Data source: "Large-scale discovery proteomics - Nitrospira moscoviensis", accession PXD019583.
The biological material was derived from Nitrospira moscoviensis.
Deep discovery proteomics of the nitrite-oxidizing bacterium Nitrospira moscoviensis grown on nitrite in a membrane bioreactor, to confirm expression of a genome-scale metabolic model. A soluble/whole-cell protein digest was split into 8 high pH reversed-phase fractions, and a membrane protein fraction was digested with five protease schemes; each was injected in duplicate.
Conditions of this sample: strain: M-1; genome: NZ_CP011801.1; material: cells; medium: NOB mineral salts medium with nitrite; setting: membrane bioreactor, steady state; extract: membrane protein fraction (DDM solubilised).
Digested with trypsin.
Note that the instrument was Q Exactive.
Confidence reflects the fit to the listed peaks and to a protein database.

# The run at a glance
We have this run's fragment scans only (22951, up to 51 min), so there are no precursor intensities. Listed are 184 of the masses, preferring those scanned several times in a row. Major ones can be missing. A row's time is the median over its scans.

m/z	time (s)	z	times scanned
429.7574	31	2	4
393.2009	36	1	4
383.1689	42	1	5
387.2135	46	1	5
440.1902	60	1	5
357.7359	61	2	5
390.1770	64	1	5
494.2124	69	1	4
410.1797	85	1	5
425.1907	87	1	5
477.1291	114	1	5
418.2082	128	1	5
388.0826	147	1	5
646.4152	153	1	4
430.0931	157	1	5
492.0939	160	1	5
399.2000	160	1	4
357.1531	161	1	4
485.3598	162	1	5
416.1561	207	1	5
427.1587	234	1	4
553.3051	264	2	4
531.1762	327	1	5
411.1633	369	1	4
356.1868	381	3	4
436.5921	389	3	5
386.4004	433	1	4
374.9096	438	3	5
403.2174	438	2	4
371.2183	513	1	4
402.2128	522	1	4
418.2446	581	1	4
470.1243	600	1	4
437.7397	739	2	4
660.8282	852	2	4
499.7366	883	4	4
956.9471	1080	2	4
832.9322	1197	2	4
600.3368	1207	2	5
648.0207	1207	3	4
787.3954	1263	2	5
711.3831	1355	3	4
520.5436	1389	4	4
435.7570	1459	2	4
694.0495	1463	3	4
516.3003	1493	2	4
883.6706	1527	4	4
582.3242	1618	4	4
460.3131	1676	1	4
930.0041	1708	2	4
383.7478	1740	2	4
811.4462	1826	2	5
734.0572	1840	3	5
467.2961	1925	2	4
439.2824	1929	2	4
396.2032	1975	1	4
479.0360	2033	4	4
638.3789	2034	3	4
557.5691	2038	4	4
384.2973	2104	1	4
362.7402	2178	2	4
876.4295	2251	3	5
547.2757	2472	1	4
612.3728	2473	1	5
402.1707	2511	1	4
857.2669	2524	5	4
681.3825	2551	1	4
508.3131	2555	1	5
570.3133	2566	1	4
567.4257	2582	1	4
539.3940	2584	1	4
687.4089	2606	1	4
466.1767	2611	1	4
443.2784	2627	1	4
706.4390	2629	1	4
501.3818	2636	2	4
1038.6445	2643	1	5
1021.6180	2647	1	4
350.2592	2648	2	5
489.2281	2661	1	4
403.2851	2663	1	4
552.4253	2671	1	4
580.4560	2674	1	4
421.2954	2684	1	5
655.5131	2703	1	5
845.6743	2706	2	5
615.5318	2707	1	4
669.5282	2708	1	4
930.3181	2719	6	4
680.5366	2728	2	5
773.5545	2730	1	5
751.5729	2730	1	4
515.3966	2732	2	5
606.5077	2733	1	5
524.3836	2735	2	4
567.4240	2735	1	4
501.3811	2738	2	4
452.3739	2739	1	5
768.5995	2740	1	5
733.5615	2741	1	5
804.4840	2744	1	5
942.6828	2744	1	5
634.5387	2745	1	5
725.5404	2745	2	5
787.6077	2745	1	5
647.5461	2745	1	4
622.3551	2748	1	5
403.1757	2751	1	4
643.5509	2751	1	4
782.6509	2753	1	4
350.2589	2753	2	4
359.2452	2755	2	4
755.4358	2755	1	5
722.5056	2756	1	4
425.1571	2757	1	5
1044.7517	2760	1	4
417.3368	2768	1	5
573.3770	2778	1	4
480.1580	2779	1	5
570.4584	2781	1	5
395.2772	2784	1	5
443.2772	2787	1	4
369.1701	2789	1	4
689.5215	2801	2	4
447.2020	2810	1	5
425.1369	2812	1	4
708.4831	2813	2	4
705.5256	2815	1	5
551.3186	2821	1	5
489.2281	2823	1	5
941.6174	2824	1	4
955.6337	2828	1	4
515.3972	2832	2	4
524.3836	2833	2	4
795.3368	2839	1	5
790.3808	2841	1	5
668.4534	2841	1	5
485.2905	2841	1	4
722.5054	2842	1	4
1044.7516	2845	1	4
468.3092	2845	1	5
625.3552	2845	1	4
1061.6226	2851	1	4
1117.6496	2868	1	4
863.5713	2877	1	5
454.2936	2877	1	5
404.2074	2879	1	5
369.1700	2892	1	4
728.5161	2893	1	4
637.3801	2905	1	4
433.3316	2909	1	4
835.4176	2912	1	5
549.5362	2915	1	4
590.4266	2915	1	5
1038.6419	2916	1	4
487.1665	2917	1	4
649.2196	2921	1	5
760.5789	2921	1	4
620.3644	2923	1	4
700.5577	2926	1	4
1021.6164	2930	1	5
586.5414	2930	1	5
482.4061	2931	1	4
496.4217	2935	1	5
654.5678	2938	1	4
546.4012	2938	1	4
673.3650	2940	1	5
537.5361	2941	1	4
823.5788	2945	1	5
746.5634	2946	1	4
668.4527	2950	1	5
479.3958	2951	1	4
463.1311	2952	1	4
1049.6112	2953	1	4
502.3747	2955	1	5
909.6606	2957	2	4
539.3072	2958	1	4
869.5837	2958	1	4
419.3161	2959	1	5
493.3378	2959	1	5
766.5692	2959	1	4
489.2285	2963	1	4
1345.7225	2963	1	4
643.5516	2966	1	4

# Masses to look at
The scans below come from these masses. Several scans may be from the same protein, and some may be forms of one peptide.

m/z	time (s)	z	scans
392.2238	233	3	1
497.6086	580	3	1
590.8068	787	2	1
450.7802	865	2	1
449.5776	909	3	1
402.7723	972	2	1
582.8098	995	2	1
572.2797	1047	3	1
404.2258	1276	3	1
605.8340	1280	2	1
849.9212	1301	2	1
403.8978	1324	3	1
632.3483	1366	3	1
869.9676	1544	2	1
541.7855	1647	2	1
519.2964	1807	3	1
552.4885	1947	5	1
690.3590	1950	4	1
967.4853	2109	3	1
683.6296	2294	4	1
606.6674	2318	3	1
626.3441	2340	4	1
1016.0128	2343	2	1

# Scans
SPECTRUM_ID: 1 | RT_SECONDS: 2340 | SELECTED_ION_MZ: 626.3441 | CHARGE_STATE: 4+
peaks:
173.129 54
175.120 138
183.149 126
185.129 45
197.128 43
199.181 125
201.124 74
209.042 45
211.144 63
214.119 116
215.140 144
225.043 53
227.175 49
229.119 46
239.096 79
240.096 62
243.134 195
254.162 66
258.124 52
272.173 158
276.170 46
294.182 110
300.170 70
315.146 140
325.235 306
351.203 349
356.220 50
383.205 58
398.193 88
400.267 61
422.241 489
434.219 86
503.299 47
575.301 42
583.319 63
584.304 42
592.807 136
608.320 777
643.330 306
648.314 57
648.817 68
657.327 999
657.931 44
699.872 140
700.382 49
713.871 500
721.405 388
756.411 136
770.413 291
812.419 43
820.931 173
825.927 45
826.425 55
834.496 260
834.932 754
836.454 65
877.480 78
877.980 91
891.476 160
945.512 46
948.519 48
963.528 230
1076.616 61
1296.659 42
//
What it could be: {"RPESLTSREQEILELIWAGFK": "99%"}
From: Transcriptional regulator, LuxR family (NITMOv2_4457, A0A0K2GIR6)
Peak annotations: y2 at 294.182 | y3 at 351.203 | y4 at 422.241 | y5 at 608.320 | y6 at 721.405 | y7 at 834.496 | y8 at 963.528 | y9 at 1076.616 | b2 at 254.162 | b3 at 383.205 | b5 at 583.319 | b10²⁺ at 592.807 | b11²⁺ at 657.327 | b12²⁺ at 713.871 | b13²⁺ at 770.413 | b14²⁺ at 834.932 | b15²⁺ at 891.476 | y2-H2O at 276.170 | b11-NH3²⁺ at 648.817 | b14-H2O²⁺ at 825.927 | b14-NH3²⁺ at 826.425 | int. SL-CO at 173.129 | int. LT-H2O at 197.128 | int. IL-CO at 199.181 | int. SL at 201.124 | int. LT at 215.140 | int. IL at 227.175 | int. EI at 243.134 | int. WA at 258.124 | int. IW at 300.170 | int. WAG at 315.146 | int. EIL at 356.220

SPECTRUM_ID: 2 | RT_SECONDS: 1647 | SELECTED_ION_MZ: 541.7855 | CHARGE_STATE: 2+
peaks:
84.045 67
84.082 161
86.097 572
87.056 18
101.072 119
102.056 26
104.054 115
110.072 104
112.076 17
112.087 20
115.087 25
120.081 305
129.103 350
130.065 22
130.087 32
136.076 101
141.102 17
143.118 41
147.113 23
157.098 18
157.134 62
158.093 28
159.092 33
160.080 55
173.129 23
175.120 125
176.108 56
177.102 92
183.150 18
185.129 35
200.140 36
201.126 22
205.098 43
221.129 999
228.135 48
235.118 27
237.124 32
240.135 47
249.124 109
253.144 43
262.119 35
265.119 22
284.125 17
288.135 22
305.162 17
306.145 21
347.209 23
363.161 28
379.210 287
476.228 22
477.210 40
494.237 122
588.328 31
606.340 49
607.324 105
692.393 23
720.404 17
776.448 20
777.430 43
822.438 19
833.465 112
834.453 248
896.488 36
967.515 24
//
What it could be: {"TFGGIIN[+0.9840]GFR": "99%"}
From: ATP-citrate lyase, beta subunit (aclB, A0A0K2G827)
Peak annotations: y1 at 175.120 | y3 at 379.210 | y4 at 494.237 | y5 at 607.324 | y6 at 720.404 | y7 at 777.430 | y8 at 834.453 | b2 at 249.124 | b3 at 306.145 | b4 at 363.161 | y1-NH3 at 158.093 | y2-NH3 at 305.162 | y4-H2O at 476.228 | y4-NH3 at 477.210 | b3-H2O at 288.135 | a2 at 221.129 | int. FG-CO at 177.102 | int. FG at 205.098 | int. GGI at 228.135 | int. FGG at 262.119 | imm L/I at 86.097 | imm R-NH3 at 112.087 | imm F at 120.081

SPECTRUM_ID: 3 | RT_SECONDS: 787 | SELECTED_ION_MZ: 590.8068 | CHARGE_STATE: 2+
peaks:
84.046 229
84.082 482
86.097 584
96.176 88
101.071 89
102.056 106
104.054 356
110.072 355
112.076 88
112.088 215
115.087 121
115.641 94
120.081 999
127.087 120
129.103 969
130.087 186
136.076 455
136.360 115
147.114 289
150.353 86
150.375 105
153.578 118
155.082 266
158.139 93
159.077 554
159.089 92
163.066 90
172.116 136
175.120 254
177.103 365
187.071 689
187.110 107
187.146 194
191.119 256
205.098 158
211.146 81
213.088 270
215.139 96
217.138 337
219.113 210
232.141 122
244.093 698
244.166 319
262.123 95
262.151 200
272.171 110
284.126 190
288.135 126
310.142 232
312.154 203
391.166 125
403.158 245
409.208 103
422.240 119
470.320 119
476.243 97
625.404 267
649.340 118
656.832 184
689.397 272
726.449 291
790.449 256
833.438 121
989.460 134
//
What it could be: {"DAGFTGPLM[+15.9949]KK": "99%"}
From: ATP-citrate lyase, beta subunit (aclB, A0A0K2G827)
Peak annotations: y1 at 147.114 | y3 at 422.240 | y6 at 689.397 | y7 at 790.449 | b2 at 187.071 | b3 at 244.093 | b4 at 391.166 | y1-H2O at 129.103 | y1-NH3 at 130.087 | y6-CH4SO at 625.404 | y7-CH4SO at 726.449 | a2 at 159.077 | imm K-NH3 at 84.082 | imm L/I at 86.097 | imm M at 104.054 | imm F at 120.081

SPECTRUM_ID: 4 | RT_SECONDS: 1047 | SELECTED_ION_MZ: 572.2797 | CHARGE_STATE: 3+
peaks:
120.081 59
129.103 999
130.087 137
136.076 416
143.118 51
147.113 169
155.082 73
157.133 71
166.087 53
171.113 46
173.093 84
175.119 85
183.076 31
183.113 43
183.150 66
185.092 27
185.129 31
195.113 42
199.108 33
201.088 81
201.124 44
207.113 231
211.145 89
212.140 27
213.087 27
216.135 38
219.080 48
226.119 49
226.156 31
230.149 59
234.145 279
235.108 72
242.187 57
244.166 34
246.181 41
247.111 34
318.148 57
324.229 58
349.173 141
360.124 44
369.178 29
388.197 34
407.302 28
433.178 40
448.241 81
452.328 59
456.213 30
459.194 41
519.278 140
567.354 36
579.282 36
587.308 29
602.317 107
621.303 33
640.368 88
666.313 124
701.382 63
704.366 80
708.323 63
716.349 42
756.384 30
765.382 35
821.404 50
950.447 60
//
What it could be: {"AYTKDELEVM[+15.9949]AVDSK": "99%"}
From: ATP-citrate lyase, beta subunit (aclB, A0A0K2G827)
Peak annotations: y1 at 147.113 | y2 at 234.145 | y3 at 349.173 | y4 at 448.241 | y5 at 519.278 | y6 at 666.313 | y7 at 765.382 | b2 at 235.108 | b5 at 579.282 | b6 at 708.323 | b7 at 821.404 | b8 at 950.447 | y1-H2O at 129.103 | y1-NH3 at 130.087 | y2-H2O at 216.135 | y3-H2O²⁺ at 166.087 | y6-CH4SO at 602.317 | y7-CH4SO at 701.382 | b3-H2O at 318.148 | a2 at 207.113 | int. AV-CO at 143.118 | int. AV at 171.113 | int. TK-H2O at 212.140 | int. M[+15.9949]A at 219.080 | int. TK at 230.149 | int. VM[+15.9949] at 247.111 | int. M[+15.9949]AVD at 433.178 | imm Y at 136.076

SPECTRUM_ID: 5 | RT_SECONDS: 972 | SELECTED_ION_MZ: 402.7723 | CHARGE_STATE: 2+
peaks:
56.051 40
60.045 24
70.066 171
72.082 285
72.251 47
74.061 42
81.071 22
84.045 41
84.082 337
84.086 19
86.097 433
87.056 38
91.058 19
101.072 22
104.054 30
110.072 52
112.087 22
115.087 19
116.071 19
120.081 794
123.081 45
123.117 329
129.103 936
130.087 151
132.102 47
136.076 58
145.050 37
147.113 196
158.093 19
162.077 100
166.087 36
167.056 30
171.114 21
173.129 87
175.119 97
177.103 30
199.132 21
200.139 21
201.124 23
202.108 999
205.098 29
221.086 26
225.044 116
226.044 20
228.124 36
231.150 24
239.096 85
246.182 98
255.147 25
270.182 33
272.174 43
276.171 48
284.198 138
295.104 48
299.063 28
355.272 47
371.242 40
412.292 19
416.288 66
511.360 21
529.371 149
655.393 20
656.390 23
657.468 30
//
What it could be: {"FKLGLVK": "99%"}
From: ATP-citrate lyase, beta subunit (aclB, A0A0K2G827)
Peak annotations: y1 at 147.113 | y2 at 246.182 | y4 at 416.288 | y5 at 529.371 | y6 at 657.468 | b2 at 276.171 | y1-H2O at 129.103 | y1-NH3 at 130.087 | b3-H2O at 371.242 | int. GLV at 270.182 | int. LGL at 284.198 | int. KLGL at 412.292 | imm V at 72.082 | imm K-NH3 at 84.082 | imm L/I at 86.097 | imm F at 120.081

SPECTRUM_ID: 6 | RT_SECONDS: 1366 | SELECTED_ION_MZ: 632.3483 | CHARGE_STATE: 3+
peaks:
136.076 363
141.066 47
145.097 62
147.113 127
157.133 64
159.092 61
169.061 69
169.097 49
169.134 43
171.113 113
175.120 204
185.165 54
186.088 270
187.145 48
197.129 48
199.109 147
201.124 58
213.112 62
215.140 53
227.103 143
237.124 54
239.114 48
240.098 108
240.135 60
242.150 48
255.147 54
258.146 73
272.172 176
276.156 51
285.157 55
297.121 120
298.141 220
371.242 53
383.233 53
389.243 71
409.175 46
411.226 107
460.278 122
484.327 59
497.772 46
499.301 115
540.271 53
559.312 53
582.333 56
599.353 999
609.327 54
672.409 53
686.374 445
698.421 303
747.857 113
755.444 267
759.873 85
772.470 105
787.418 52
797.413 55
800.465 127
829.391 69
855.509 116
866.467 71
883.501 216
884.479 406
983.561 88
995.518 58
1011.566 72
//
What it could be: {"RLTLDVGQQPTPEALEK": "99%"}
From: ATP-citrate lyase, beta subunit (aclB, A0A0K2G827)
Peak annotations: y1 at 147.113 | y2 at 276.156 | y3 at 389.243 | y4 at 460.278 | y6 at 686.374 | y7 at 787.418 | y8 at 884.479 | b3 at 371.242 | b4 at 484.327 | b5 at 599.353 | b6 at 698.421 | b7 at 755.444 | b8 at 883.501 | b9 at 1011.566 | y2-H2O at 258.146 | y9-NH3 at 995.518 | b5-NH3 at 582.333 | b8-NH3 at 866.467 | b9-NH3²⁺ at 497.772 | a8 at 855.509 | a9 at 983.561 | int. PT-CO at 171.113 | int. GQ at 186.088 | int. LT-CO at 187.145 | int. LT-H2O at 197.129 | int. PT at 199.109 | int. LT at 215.140 | int. PE at 227.103 | int. VGQ at 285.157 | int. PEA at 298.141 | int. PEAL at 411.226 | int. PEALE at 540.271 | int. PTPEAL at 609.327

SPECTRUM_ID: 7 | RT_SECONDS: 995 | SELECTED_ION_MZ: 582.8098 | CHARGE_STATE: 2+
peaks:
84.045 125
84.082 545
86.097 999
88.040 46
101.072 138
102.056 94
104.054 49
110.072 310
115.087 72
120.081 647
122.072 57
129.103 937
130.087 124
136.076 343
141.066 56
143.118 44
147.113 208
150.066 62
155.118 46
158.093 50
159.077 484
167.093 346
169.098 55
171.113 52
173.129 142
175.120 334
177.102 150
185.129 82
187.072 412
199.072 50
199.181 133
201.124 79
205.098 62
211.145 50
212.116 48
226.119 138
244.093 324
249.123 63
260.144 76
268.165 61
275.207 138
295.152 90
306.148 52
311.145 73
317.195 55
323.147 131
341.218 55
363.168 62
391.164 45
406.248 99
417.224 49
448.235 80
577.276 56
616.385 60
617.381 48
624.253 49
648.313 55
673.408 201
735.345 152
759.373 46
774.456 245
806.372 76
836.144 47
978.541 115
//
Relative to scan 3, this peptide measures about 15.99 Da lighter. Shared peaks include that scan's b2, b3, b4 and y1. Shifted by that mass: scan 3's y3 to 406.248, y6 to 673.408, y7 to 774.456.
What it could be: {"DAGFTGPLMKK": "99%"}
From: ATP-citrate lyase, beta subunit (aclB, A0A0K2G827)
Peak annotations: y1 at 147.113 | y2 at 275.207 | y3 at 406.248 | y5 at 616.385 | y6 at 673.408 | y7 at 774.456 | y9 at 978.541 | b2 at 187.072 | b3 at 244.093 | b4 at 391.164 | b8 at 759.373 | y1-H2O at 129.103 | y1-NH3 at 130.087 | a1 at 88.040 | a2 at 159.077 | a4 at 363.168 | int. GF-CO at 177.102 | int. GF at 205.098 | int. PL at 211.145 | int. FT at 249.123 | int. MK at 260.144 | int. GPL at 268.165 | int. GFT at 306.148 | imm K-NH3 at 84.082 | imm L/I at 86.097 | imm M at 104.054 | imm F at 120.081

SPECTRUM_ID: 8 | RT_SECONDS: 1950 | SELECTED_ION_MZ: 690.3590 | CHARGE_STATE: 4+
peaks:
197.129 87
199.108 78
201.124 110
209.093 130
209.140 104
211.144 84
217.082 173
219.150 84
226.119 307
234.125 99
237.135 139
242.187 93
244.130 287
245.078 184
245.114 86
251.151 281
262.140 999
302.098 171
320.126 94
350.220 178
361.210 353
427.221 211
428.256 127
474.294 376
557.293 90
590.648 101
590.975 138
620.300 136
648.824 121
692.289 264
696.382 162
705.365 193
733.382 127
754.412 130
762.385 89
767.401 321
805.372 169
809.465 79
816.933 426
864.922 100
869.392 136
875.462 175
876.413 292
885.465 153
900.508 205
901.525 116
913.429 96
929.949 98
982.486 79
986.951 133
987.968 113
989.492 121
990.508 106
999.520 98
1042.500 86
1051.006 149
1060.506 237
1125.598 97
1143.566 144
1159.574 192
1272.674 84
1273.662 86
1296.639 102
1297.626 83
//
What it could be: {"ALKDEGFDIHVFDRNTPLTDIVDK": "90%"}
From: ATP-citrate lyase, beta subunit (aclB, A0A0K2G827)
Peak annotations: y2 at 262.140 | y3 at 361.210 | y4 at 474.294 | y8 at 900.508 | y13²⁺ at 767.401 | y14²⁺ at 816.933 | y15²⁺ at 885.465 | y15³⁺ at 590.648 | y17²⁺ at 999.520 | b4 at 428.256 | b5 at 557.293 | b8 at 876.413 | b9 at 989.492 | b16²⁺ at 929.949 | b16³⁺ at 620.300 | b20³⁺ at 762.385 | y2-H2O at 244.130 | y2-NH3 at 245.114 | y17-H2O²⁺ at 990.508 | int. TP at 199.108 | int. HV-CO at 209.140 | int. PL at 211.144 | int. TD at 217.082 | int. HV at 237.135 | int. LK at 242.187 | int. DE at 245.078 | int. IH at 251.151 | int. DEG at 302.098 | int. GFD at 320.126 | int. IHV at 350.220 | int. PLTD at 427.221

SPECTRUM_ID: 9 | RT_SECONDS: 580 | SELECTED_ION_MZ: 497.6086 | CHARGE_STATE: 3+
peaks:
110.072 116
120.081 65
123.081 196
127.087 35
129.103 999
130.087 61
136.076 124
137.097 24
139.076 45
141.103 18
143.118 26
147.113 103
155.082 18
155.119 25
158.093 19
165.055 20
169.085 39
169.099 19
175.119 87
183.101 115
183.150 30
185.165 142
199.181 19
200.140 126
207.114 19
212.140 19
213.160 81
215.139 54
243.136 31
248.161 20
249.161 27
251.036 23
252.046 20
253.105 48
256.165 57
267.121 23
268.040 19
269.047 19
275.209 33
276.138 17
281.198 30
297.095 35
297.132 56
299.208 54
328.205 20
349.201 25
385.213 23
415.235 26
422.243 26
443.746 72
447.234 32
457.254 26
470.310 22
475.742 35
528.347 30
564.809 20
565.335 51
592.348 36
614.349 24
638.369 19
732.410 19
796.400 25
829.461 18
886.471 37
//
What it could be: {"AKVLEGPGM[+15.9949]GLM[+15.9949]KK": "99%"}
From: ATP-citrate lyase, beta subunit (aclB, A0A0K2G827)
Peak annotations: y1 at 147.113 | y2 at 275.209 | y3 at 422.243 | y5 at 592.348 | y7 at 796.400 | y8²⁺ at 447.234 | y9²⁺ at 475.742 | b2 at 200.140 | b3 at 299.208 | y1-H2O at 129.103 | y1-NH3 at 130.087 | y5-CH4SO at 528.347 | y7-CH4SO at 732.410 | y8-CH4SO at 829.461 | y8-CH4SO²⁺ at 415.235 | y9-CH4SO²⁺ at 443.746 | b3-H2O at 281.198 | b3-H2O²⁺ at 141.103

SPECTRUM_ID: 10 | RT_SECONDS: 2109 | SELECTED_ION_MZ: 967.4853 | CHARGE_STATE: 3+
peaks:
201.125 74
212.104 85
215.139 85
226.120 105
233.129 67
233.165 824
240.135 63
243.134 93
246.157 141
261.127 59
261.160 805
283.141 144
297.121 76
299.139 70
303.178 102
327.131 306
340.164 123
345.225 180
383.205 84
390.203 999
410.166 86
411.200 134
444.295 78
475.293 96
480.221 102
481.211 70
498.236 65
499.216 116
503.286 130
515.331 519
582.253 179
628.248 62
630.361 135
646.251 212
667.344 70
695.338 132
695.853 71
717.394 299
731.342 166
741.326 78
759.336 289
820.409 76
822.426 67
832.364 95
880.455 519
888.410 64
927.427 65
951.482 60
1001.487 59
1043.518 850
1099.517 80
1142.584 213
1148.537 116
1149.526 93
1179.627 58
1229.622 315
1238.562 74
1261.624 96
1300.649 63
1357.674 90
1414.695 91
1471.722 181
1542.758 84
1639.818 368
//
What it could be: {"FIEIPGGDTAM[+15.9949]LPAGGGASVYYSDAVVAR": "90%"}
From: ATP-citrate lyase, beta subunit (aclB, A0A0K2G827)
Peak annotations: y2 at 246.157 | y3 at 345.225 | y4 at 444.295 | y5 at 515.331 | y6 at 630.361 | y7 at 717.394 | y8 at 880.455 | y9 at 1043.518 | y10 at 1142.584 | y11 at 1229.622 | y12 at 1300.649 | y13 at 1357.674 | y14 at 1414.695 | y15 at 1471.722 | y16 at 1542.758 | y17 at 1639.818 | y17²⁺ at 820.409 | b2 at 261.160 | b3 at 390.203 | b4 at 503.286 | b10 at 1001.487 | b11 at 1148.537 | b12 at 1261.624 | a2 at 233.165 | a4 at 475.293 | int. PGG at 212.104 | int. IE-CO at 215.139 | int. PAG at 226.120 | int. IE at 243.134 | int. M[+15.9949]L at 261.127 | int. PAGG at 283.141 | int. PGGD at 327.131 | int. PAGGG at 340.164 | int. PAGGGA at 411.200 | int. PGGDTA at 499.216

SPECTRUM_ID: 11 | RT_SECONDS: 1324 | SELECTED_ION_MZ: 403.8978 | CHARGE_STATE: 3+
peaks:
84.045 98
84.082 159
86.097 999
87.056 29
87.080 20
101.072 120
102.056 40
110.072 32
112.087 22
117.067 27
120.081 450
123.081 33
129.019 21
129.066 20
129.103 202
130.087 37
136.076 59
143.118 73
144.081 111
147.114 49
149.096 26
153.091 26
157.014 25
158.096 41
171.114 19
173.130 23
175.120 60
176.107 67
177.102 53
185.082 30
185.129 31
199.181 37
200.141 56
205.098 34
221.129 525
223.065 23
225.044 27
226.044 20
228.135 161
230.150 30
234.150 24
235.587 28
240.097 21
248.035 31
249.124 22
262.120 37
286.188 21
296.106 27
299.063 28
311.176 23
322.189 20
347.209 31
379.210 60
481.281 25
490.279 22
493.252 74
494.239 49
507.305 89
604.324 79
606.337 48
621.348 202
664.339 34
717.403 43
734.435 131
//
Against scan 2, this peptide measures about 127.12 Da heavier. Shared peaks include that scan's b2. Moved by the same mass: scan 2's y4 to 621.348 (y5 here), y5 to 734.435 (y6 here).
What it could be: {"TFGGIINGFRK": "99%"}
From: ATP-citrate lyase, beta subunit (aclB, A0A0K2G827)
Peak annotations: y1 at 147.114 | y4 at 507.305 | y5 at 621.348 | y5²⁺ at 311.176 | y6 at 734.435 | y9²⁺ at 481.281 | b2 at 249.124 | y1-H2O at 129.103 | y1-NH3 at 130.087 | y2-NH3 at 286.188 | y4-NH3 at 490.279 | y5-NH3 at 604.324 | y6-NH3 at 717.403 | a2 at 221.129 | int. GI-CO at 143.118 | int. GI at 171.114 | int. FG-CO at 177.102 | int. IN-CO at 200.141 | int. FG at 205.098 | int. IN at 228.135 | int. FGG at 262.120 | imm K-NH3 at 84.082 | imm L/I at 86.097 | imm N at 87.056 | imm R-NH3 at 112.087 | imm F at 120.081

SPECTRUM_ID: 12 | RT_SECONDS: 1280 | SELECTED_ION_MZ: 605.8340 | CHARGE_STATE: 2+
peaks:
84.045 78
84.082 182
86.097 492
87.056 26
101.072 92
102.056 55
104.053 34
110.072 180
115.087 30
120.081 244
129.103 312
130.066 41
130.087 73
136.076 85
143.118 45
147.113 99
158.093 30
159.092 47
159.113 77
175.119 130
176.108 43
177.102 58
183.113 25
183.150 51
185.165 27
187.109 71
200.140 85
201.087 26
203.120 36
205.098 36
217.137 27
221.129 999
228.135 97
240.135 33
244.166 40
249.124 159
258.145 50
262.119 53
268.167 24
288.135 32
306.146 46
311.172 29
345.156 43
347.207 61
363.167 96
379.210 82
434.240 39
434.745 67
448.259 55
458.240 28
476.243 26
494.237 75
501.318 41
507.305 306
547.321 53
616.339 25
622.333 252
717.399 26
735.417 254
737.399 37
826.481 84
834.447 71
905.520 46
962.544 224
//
Against scan 11, this peptide measures about 0.98 Da heavier. Shared peaks include that scan's b2, y1 and y4. Moved by the same mass: scan 11's y5 to 622.333, y6 to 735.417.
What it could be: {"TFGGIIN[+0.9840]GFRK": "99%"}
From: ATP-citrate lyase, beta subunit (aclB, A0A0K2G827)
Peak annotations: y1 at 147.113 | y4 at 507.305 | y5 at 622.333 | y6 at 735.417 | y8 at 905.520 | y9 at 962.544 | b2 at 249.124 | b3 at 306.146 | b4 at 363.167 | y1-H2O at 129.103 | y1-NH3 at 130.087 | b3-H2O at 288.135 | b4-H2O at 345.156 | b5-H2O at 458.240 | a2 at 221.129 | int. FG-CO at 177.102 | int. FG at 205.098 | int. GGI at 228.135 | int. FGG at 262.119 | imm K-NH3 at 84.082 | imm L/I at 86.097 | imm F at 120.081

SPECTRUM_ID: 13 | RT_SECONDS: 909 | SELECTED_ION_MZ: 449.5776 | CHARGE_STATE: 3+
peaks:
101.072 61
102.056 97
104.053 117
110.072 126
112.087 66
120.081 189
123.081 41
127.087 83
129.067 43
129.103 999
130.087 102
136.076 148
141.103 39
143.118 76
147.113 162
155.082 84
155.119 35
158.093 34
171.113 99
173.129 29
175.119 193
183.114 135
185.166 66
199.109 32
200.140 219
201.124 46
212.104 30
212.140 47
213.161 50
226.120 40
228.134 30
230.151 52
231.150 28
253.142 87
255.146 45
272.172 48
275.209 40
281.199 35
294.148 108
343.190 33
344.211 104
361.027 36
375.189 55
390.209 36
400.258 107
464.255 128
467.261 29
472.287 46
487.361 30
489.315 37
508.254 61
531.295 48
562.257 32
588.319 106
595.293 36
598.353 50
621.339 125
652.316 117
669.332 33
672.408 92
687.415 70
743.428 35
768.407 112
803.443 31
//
Compared with scan 9, this peptide measures about 144.09 Da lighter. Shared peaks include that scan's b2 and y1. Shifted by that mass, divided by the ion's charge: scan 9's y7 to 652.316 (y6 here), y8²⁺ to 375.189 (y7²⁺ here).
What it could be: {"AKVLEGPGMGLM[+15.9949]K": "99%"}
From: ATP-citrate lyase, beta subunit (aclB, A0A0K2G827)
Peak annotations: y1 at 147.113 | y2 at 294.148 | y4 at 464.255 | y5 at 595.293 | y6 at 652.316 | y7²⁺ at 375.189 | b2 at 200.140 | b6 at 598.353 | y1-H2O at 129.103 | y1-NH3 at 130.087 | y2-CH4SO at 230.151 | y3-NH3 at 390.209 | y4-CH4SO at 400.258 | y5-CH4SO at 531.295 | y6-CH4SO at 588.319 | y7-CH4SO²⁺ at 343.190 | b2-NH3 at 183.114 | b3-H2O at 281.199 | b3-H2O²⁺ at 141.103 | int. GPG at 212.104 | imm E at 102.056 | imm M at 104.053

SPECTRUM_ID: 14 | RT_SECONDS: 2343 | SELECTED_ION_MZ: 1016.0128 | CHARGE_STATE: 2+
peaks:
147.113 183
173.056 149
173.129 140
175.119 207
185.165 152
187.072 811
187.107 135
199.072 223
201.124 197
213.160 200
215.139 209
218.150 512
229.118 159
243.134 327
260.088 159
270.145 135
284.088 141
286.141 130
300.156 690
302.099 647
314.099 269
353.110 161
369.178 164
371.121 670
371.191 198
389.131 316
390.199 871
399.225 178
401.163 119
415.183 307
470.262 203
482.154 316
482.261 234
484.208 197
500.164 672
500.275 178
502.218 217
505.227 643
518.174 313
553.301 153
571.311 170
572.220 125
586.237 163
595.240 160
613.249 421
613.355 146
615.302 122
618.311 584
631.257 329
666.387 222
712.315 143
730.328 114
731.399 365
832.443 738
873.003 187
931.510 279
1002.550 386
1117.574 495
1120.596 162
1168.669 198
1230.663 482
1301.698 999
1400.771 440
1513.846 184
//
What it could be: {"ESDGELVALDAVTLLDGDAK": "99%"}
From: ATP-citrate lyase, beta subunit (aclB, A0A0K2G827)
Peak annotations: y1 at 147.113 | y2 at 218.150 | y4 at 390.199 | y5 at 505.227 | y6 at 618.311 | y7 at 731.399 | y8 at 832.443 | y9 at 931.510 | y10 at 1002.550 | y11 at 1117.574 | y12 at 1230.663 | y13 at 1301.698 | y14 at 1400.771 | y15 at 1513.846 | b4 at 389.131 | b5 at 518.174 | b6 at 631.257 | b7 at 730.328 | y2-NH3 at 201.124 | b2-H2O at 199.072 | b3-H2O at 314.099 | b4-H2O at 371.121 | b5-H2O at 500.164 | b6-H2O at 613.249 | b7-H2O at 712.315 | int. DG at 173.056 | int. LV-CO at 185.165 | int. GE at 187.072 | int. LV at 213.160 | int. TL at 215.139 | int. LD at 229.118 | int. EL at 243.134 | int. SDG at 260.088 | int. DGE-H2O at 284.088 | int. DAV at 286.141 | int. GEL at 300.156 | int. DGE at 302.099 | int. ALDA at 371.191 | int. GELV at 399.225 | int. DGEL at 415.183

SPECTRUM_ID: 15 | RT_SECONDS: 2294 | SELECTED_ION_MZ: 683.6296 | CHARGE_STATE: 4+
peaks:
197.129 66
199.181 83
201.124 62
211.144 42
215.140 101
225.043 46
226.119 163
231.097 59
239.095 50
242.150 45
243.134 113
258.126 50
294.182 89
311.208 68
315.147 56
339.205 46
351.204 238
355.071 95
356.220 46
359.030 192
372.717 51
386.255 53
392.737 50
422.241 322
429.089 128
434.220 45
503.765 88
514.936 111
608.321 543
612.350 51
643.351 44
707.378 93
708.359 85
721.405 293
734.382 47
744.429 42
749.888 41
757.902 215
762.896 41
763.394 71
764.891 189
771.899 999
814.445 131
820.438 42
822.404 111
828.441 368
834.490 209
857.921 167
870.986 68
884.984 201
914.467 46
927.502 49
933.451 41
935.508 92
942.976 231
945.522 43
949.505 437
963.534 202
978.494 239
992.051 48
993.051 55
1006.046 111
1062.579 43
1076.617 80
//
Relative to scan 1, this peptide measures about 229.14 Da heavier. Recurring here: scan 1's y2, y3, y4, y5, y6, y7, y8 and y9. Shifted by that mass, divided by the ion's charge: that scan's b3 to 612.350 (b5 here), b10²⁺ to 707.378 (b12²⁺ here), b11²⁺ to 771.899 (b13²⁺ here), b12²⁺ to 828.441 (b14²⁺ here), b13²⁺ to 884.984 (b15²⁺ here).
What it could be: {"TKRPESLTSREQEILELIWAGFK": "99%"}
From: Transcriptional regulator, LuxR family (NITMOv2_4457, A0A0K2GIR6)
Peak annotations: y2 at 294.182 | y3 at 351.204 | y4 at 422.241 | y5 at 608.321 | y6 at 721.405 | y7 at 834.490 | y8 at 963.534 | y9 at 1076.617 | b3 at 386.255 | b5 at 612.350 | b11²⁺ at 643.351 | b12²⁺ at 707.378 | b13²⁺ at 771.899 | b13³⁺ at 514.936 | b14²⁺ at 828.441 | b15²⁺ at 884.984 | b16²⁺ at 949.505 | b17²⁺ at 1006.046 | y8-H2O at 945.522 | b13-H2O²⁺ at 762.896 | int. LT-H2O at 197.129 | int. SL at 201.124 | int. LT at 215.140 | int. EI at 243.134 | int. WA at 258.126 | int. WAG at 315.147 | int. EIL at 356.220 | b13-H2O²⁺ 13C at 763.394

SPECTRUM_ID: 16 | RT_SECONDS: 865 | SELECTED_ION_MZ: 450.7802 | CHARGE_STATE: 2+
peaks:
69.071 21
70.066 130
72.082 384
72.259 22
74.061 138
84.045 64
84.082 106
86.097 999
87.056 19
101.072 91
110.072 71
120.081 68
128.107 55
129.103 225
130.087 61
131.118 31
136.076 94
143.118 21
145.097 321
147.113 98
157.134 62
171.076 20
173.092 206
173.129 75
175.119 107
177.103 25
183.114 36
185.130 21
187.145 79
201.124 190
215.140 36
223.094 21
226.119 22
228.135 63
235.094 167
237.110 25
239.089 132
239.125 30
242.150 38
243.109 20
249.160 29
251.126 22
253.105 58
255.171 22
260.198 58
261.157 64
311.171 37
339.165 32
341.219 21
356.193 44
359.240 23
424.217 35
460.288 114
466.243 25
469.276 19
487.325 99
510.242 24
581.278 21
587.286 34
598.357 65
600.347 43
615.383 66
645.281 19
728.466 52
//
What it could be: {"TAIQGGILK": "99%"}
From: Transcriptional regulator, LuxR family (NITMOv2_4457, A0A0K2GIR6)
Peak annotations: y1 at 147.113 | y2 at 260.198 | y5 at 487.325 | y6 at 615.383 | y7 at 728.466 | b2 at 173.092 | y1-H2O at 129.103 | y1-NH3 at 130.087 | y6-NH3 at 598.357 | a1 at 74.061 | a2 at 145.097 | int. GGI at 228.135 | int. QGG at 243.109 | int. GGIL at 341.219 | int. IQGG at 356.193 | imm Q-NH3 at 84.045 | imm K-NH3 at 84.082 | imm L/I at 86.097 | imm Q at 101.072

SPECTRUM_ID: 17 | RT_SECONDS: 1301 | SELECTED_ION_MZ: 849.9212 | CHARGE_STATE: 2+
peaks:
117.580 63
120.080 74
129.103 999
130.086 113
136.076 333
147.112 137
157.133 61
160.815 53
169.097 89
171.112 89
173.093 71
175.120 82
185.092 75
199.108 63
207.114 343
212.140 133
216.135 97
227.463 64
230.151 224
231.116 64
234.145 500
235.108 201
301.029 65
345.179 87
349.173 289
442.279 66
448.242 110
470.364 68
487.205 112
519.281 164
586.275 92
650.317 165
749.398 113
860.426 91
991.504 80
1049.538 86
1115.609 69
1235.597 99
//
Compared with scan 4, the neutral mass is about 15.99 Da lighter. Shared peaks include that scan's b2, y1, y2, y3, y4 and y5. Moved by the same mass: that scan's y6 to 650.317, y7 to 749.398.
What it could be: {"AYTKDELEVMAVDSK": "99%"}
From: ATP-citrate lyase, beta subunit (aclB, A0A0K2G827)
Peak annotations: y1 at 147.112 | y2 at 234.145 | y3 at 349.173 | y4 at 448.242 | y5 at 519.281 | y6 at 650.317 | y7 at 749.398 | y9 at 991.504 | y11 at 1235.597 | b2 at 235.108 | y1-H2O at 129.103 | y1-NH3 at 130.086 | y2-H2O at 216.135 | y8-H2O at 860.426 | a2 at 207.114 | int. AV at 171.112 | int. TK-H2O at 212.140 | int. TK at 230.151 | int. VM at 231.116 | int. TKD at 345.179 | int. DELE at 487.205 | imm Y at 136.076

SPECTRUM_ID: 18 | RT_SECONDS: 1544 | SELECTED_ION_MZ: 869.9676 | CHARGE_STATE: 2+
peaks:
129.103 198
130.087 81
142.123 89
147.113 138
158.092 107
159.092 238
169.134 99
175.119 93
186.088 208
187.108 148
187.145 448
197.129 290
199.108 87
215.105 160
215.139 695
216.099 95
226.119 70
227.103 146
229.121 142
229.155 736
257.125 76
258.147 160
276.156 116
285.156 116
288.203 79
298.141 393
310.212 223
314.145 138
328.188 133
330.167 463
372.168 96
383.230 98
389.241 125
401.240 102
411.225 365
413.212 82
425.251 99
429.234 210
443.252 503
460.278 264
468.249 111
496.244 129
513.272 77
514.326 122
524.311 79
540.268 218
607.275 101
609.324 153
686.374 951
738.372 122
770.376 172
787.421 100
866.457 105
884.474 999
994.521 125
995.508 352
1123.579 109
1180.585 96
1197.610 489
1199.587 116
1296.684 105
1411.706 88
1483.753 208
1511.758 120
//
Relative to scan 6, this peptide measures about 156.10 Da lighter. Recurring here: that scan's y1, y2, y3, y4, y6, y7 and y8. Shifted by that mass: that scan's b3 to 215.139 (b2 here), b5 to 443.252 (b4 here).
What it could be: {"LTLDVGQQPTPEALEK": "99%"}
From: ATP-citrate lyase, beta subunit (aclB, A0A0K2G827)
Peak annotations: y1 at 147.113 | y2 at 276.156 | y3 at 389.241 | y4 at 460.278 | y6 at 686.374 | y7 at 787.421 | y8 at 884.474 | y11 at 1197.610 | y12 at 1296.684 | y13 at 1411.706 | b2 at 215.139 | b4 at 443.252 | y1-H2O at 129.103 | y1-NH3 at 130.087 | y2-H2O at 258.147 | y8-H2O at 866.457 | y9-H2O at 994.521 | y9-NH3 at 995.508 | y11-NH3 at 1180.585 | b2-H2O at 197.129 | b3-H2O at 310.212 | b5-H2O at 524.311 | a2 at 187.145 | int. GQ-CO at 158.092 | int. GQ at 186.088 | int. DV-CO at 187.108 | int. PT at 199.108 | int. DV at 215.105 | int. QP at 226.119 | int. PE at 227.103 | int. LD at 229.121 | int. QQ at 257.125 | int. VGQ at 285.156 | int. PEA at 298.141 | int. GQQ at 314.145 | int. LDV at 328.188 | int. TLD at 330.167 | int. PEAL at 411.225 | int. VGQQ at 413.212 | int. TLDV at 429.234 | int. PTPEA at 496.244 | int. PEALE at 540.268 | int. PTPEAL at 609.324

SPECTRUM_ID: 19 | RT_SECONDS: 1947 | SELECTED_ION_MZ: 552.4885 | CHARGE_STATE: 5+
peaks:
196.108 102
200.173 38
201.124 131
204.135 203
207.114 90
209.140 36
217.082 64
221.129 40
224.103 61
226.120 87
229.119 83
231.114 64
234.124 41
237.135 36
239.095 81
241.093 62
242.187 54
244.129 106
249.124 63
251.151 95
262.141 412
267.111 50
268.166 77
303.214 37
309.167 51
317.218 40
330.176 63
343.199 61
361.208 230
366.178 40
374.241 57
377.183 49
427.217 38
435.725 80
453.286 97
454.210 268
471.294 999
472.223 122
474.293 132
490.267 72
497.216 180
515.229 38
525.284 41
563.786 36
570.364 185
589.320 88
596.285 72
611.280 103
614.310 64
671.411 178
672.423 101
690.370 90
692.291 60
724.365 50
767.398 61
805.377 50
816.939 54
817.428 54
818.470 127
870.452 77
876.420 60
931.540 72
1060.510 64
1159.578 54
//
Same neutral mass as scan 8, in a different charge state and at about the same time. Recurring here: scan 8's b8, y2, y3, y4, y13²⁺ and y14²⁺.
What it could be: {"ALKDEGFDIHVFDRNTPLTDIVDK": "90%"}
From: ATP-citrate lyase, beta subunit (aclB, A0A0K2G827)
Peak annotations: y2 at 262.141 | y3 at 361.208 | y4 at 474.293 | y5 at 589.320 | y6 at 690.370 | y13²⁺ at 767.398 | y14²⁺ at 816.939 | b6 at 614.310 | b8 at 876.420 | b10²⁺ at 563.786 | y2-H2O at 244.129 | y3-H2O at 343.199 | int. DIH at 366.178 | int. PLTD at 427.217

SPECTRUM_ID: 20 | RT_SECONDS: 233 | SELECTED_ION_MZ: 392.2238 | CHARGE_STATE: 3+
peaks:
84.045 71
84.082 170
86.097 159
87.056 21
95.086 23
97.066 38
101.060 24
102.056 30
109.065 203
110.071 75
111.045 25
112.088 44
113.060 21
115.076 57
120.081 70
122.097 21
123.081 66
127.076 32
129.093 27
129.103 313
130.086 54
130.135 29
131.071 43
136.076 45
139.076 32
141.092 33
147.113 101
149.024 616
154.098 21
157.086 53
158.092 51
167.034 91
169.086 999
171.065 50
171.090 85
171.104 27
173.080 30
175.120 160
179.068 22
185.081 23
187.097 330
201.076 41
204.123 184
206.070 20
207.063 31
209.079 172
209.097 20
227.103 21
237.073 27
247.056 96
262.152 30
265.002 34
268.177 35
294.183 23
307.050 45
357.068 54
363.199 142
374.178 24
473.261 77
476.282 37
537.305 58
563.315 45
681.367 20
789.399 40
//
What it could be: {"TKRPESLTSR": "90%"}
From: Transcriptional regulator, LuxR family (NITMOv2_4457, A0A0K2GIR6)
Peak annotations: y1 at 175.120 | y2 at 262.152 | y3 at 363.199 | y4 at 476.282 | y5 at 563.315 | y7 at 789.399 | y8²⁺ at 473.261 | y9²⁺ at 537.305 | y1-NH3 at 158.092 | b6-H2O at 681.367 | imm E-H2O at 84.045 | imm K-NH3 at 84.082 | imm L/I at 86.097 | imm E at 102.056 | imm R-NH3 at 112.088

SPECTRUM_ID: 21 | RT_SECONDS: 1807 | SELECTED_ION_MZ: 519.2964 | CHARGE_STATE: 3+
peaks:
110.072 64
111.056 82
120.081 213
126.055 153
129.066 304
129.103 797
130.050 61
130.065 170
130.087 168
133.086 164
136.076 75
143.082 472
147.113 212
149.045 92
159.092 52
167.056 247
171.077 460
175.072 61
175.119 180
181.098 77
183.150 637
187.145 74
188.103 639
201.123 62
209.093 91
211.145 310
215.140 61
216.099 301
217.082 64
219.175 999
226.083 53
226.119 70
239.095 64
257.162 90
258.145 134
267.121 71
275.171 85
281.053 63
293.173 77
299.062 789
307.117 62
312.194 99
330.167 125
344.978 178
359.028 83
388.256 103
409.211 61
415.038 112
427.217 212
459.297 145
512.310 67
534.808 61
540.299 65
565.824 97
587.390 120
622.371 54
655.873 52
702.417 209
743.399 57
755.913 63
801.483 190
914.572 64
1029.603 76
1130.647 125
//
What it could be: {"NTPLTDIVDKALQK": "99%"}
From: ATP-citrate lyase, beta subunit (aclB, A0A0K2G827)
Peak annotations: y1 at 147.113 | y2 at 275.171 | y3 at 388.256 | y4 at 459.297 | y5 at 587.390 | y6 at 702.417 | y7 at 801.483 | y8 at 914.572 | y9 at 1029.603 | y10 at 1130.647 | y10²⁺ at 565.824 | y11²⁺ at 622.371 | b2 at 216.099 | y1-H2O at 129.103 | y1-NH3 at 130.087 | y2-H2O at 257.162 | y2-NH3 at 258.145 | b4-NH3 at 409.211 | b10-H2O²⁺ at 540.299 | a2 at 188.103 | int. TPL at 312.194 | int. LTD at 330.167 | int. PLTD at 427.217

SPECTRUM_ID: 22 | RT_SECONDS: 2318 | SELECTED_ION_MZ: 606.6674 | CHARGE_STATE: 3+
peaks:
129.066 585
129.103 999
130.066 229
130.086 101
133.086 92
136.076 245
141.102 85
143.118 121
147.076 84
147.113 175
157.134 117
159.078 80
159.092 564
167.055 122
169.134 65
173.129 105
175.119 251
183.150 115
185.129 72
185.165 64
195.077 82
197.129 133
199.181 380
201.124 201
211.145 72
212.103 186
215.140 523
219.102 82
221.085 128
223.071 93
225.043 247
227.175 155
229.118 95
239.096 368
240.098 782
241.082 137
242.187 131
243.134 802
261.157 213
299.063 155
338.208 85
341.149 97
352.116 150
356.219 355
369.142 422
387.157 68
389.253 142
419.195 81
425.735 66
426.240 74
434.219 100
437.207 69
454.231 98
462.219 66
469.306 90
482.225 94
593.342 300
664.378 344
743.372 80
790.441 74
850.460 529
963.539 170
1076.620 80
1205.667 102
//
What it could be: {"EQEILELIWAGFKNK": "99%"}
From: Transcriptional regulator, LuxR family (NITMOv2_4457, A0A0K2GIR6)
Peak annotations: y1 at 147.113 | y2 at 261.157 | y3 at 389.253 | y5 at 593.342 | y6 at 664.378 | y7 at 850.460 | y7²⁺ at 425.735 | y8 at 963.539 | y9 at 1076.620 | y10 at 1205.667 | b3 at 387.157 | y1-H2O at 129.103 | y1-NH3 at 130.086 | b2-H2O at 240.098 | b2-NH3 at 241.082 | b3-H2O at 369.142 | b4-H2O at 482.225 | int. EIL-H2O at 338.208 | int. EIL at 356.219 | int. ILEL at 469.306 | imm W at 159.092

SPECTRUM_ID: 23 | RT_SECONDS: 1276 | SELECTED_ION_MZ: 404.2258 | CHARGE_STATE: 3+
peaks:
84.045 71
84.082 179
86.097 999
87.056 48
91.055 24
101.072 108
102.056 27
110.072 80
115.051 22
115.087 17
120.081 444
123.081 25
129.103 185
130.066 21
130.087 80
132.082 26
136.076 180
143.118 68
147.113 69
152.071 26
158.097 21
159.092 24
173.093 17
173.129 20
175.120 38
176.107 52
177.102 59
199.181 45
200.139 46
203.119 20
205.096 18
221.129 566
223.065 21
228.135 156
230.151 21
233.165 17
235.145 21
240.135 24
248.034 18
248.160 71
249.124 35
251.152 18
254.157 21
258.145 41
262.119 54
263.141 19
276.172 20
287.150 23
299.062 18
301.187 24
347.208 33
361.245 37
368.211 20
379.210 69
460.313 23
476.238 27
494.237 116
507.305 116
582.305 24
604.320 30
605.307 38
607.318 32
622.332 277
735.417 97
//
Same neutral mass as scan 12, in a different charge state and at about the same time. Shared peaks include that scan's b2, y1, y4, y5 and y6.
What it could be: {"TFGGIIN[+0.9840]GFRK": "99%"}
From: ATP-citrate lyase, beta subunit (aclB, A0A0K2G827)
Peak annotations: y1 at 147.113 | y4 at 507.305 | y4²⁺ at 254.157 | y5 at 622.332 | y6 at 735.417 | y6²⁺ at 368.211 | b2 at 249.124 | y1-H2O at 129.103 | y1-NH3 at 130.087 | y5-NH3 at 605.307 | a2 at 221.129 | int. GG-CO at 87.056 | int. GG at 115.051 | int. FG-CO at 177.102 | int. FG at 205.096 | int. GGI at 228.135 | int. FGG at 262.119 | imm K-NH3 at 84.082 | imm L/I at 86.097 | imm F at 120.081

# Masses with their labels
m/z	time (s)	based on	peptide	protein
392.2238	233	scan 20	TKRPESLTSR	Transcriptional regulator, LuxR family (A0A0K2GIR6)
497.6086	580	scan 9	AKVLEGPGM[+15.9949]GLM[+15.9949]KK	aclB
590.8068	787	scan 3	DAGFTGPLM[+15.9949]KK	aclB
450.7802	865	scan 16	TAIQGGILK	Transcriptional regulator, LuxR family (A0A0K2GIR6)
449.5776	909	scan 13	AKVLEGPGMGLM[+15.9949]K	aclB
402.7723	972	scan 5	FKLGLVK	aclB
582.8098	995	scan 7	DAGFTGPLMKK	aclB
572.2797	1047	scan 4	AYTKDELEVM[+15.9949]AVDSK	aclB
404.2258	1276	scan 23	TFGGIIN[+0.9840]GFRK	aclB
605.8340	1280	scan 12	TFGGIIN[+0.9840]GFRK	aclB
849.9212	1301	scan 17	AYTKDELEVMAVDSK	aclB
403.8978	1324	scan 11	TFGGIINGFRK	aclB
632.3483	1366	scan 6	RLTLDVGQQPTPEALEK	aclB
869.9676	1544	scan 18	LTLDVGQQPTPEALEK	aclB
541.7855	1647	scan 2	TFGGIIN[+0.9840]GFR	aclB
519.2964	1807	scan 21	NTPLTDIVDKALQK	aclB
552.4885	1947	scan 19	ALKDEGFDIHVFDRNTPLTDIVDK	aclB
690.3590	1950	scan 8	ALKDEGFDIHVFDRNTPLTDIVDK	aclB
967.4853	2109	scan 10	FIEIPGGDTAM[+15.9949]LPAGGGASVYYSDAVVAR	aclB
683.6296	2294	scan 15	TKRPESLTSREQEILELIWAGFK	Transcriptional regulator, LuxR family (A0A0K2GIR6)
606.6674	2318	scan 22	EQEILELIWAGFKNK	Transcriptional regulator, LuxR family (A0A0K2GIR6)
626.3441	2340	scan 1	RPESLTSREQEILELIWAGFK	Transcriptional regulator, LuxR family (A0A0K2GIR6)
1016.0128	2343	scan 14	ESDGELVALDAVTLLDGDAK	aclB

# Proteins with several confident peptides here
- Scans 1, 15, 16, 20 and 22: 5 peptides of Transcriptional regulator, LuxR family (NITMOv2_4457, A0A0K2GIR6). These scans cover residues 23-47 and 82-90 of its 92 residues.
- Scans 2, 3, 4, 5, 6, 7, 8, 9, 10, 11, 12, 13, 14, 17, 18, 19, 21 and 23: 13 peptides of ATP-citrate lyase, beta subunit (aclB, A0A0K2G827). These scans cover residues 2-15, 59-65, 137-153, 157-167, 196-215, 232-246, 253-281, 331-341 and 371-398 of its 398 residues.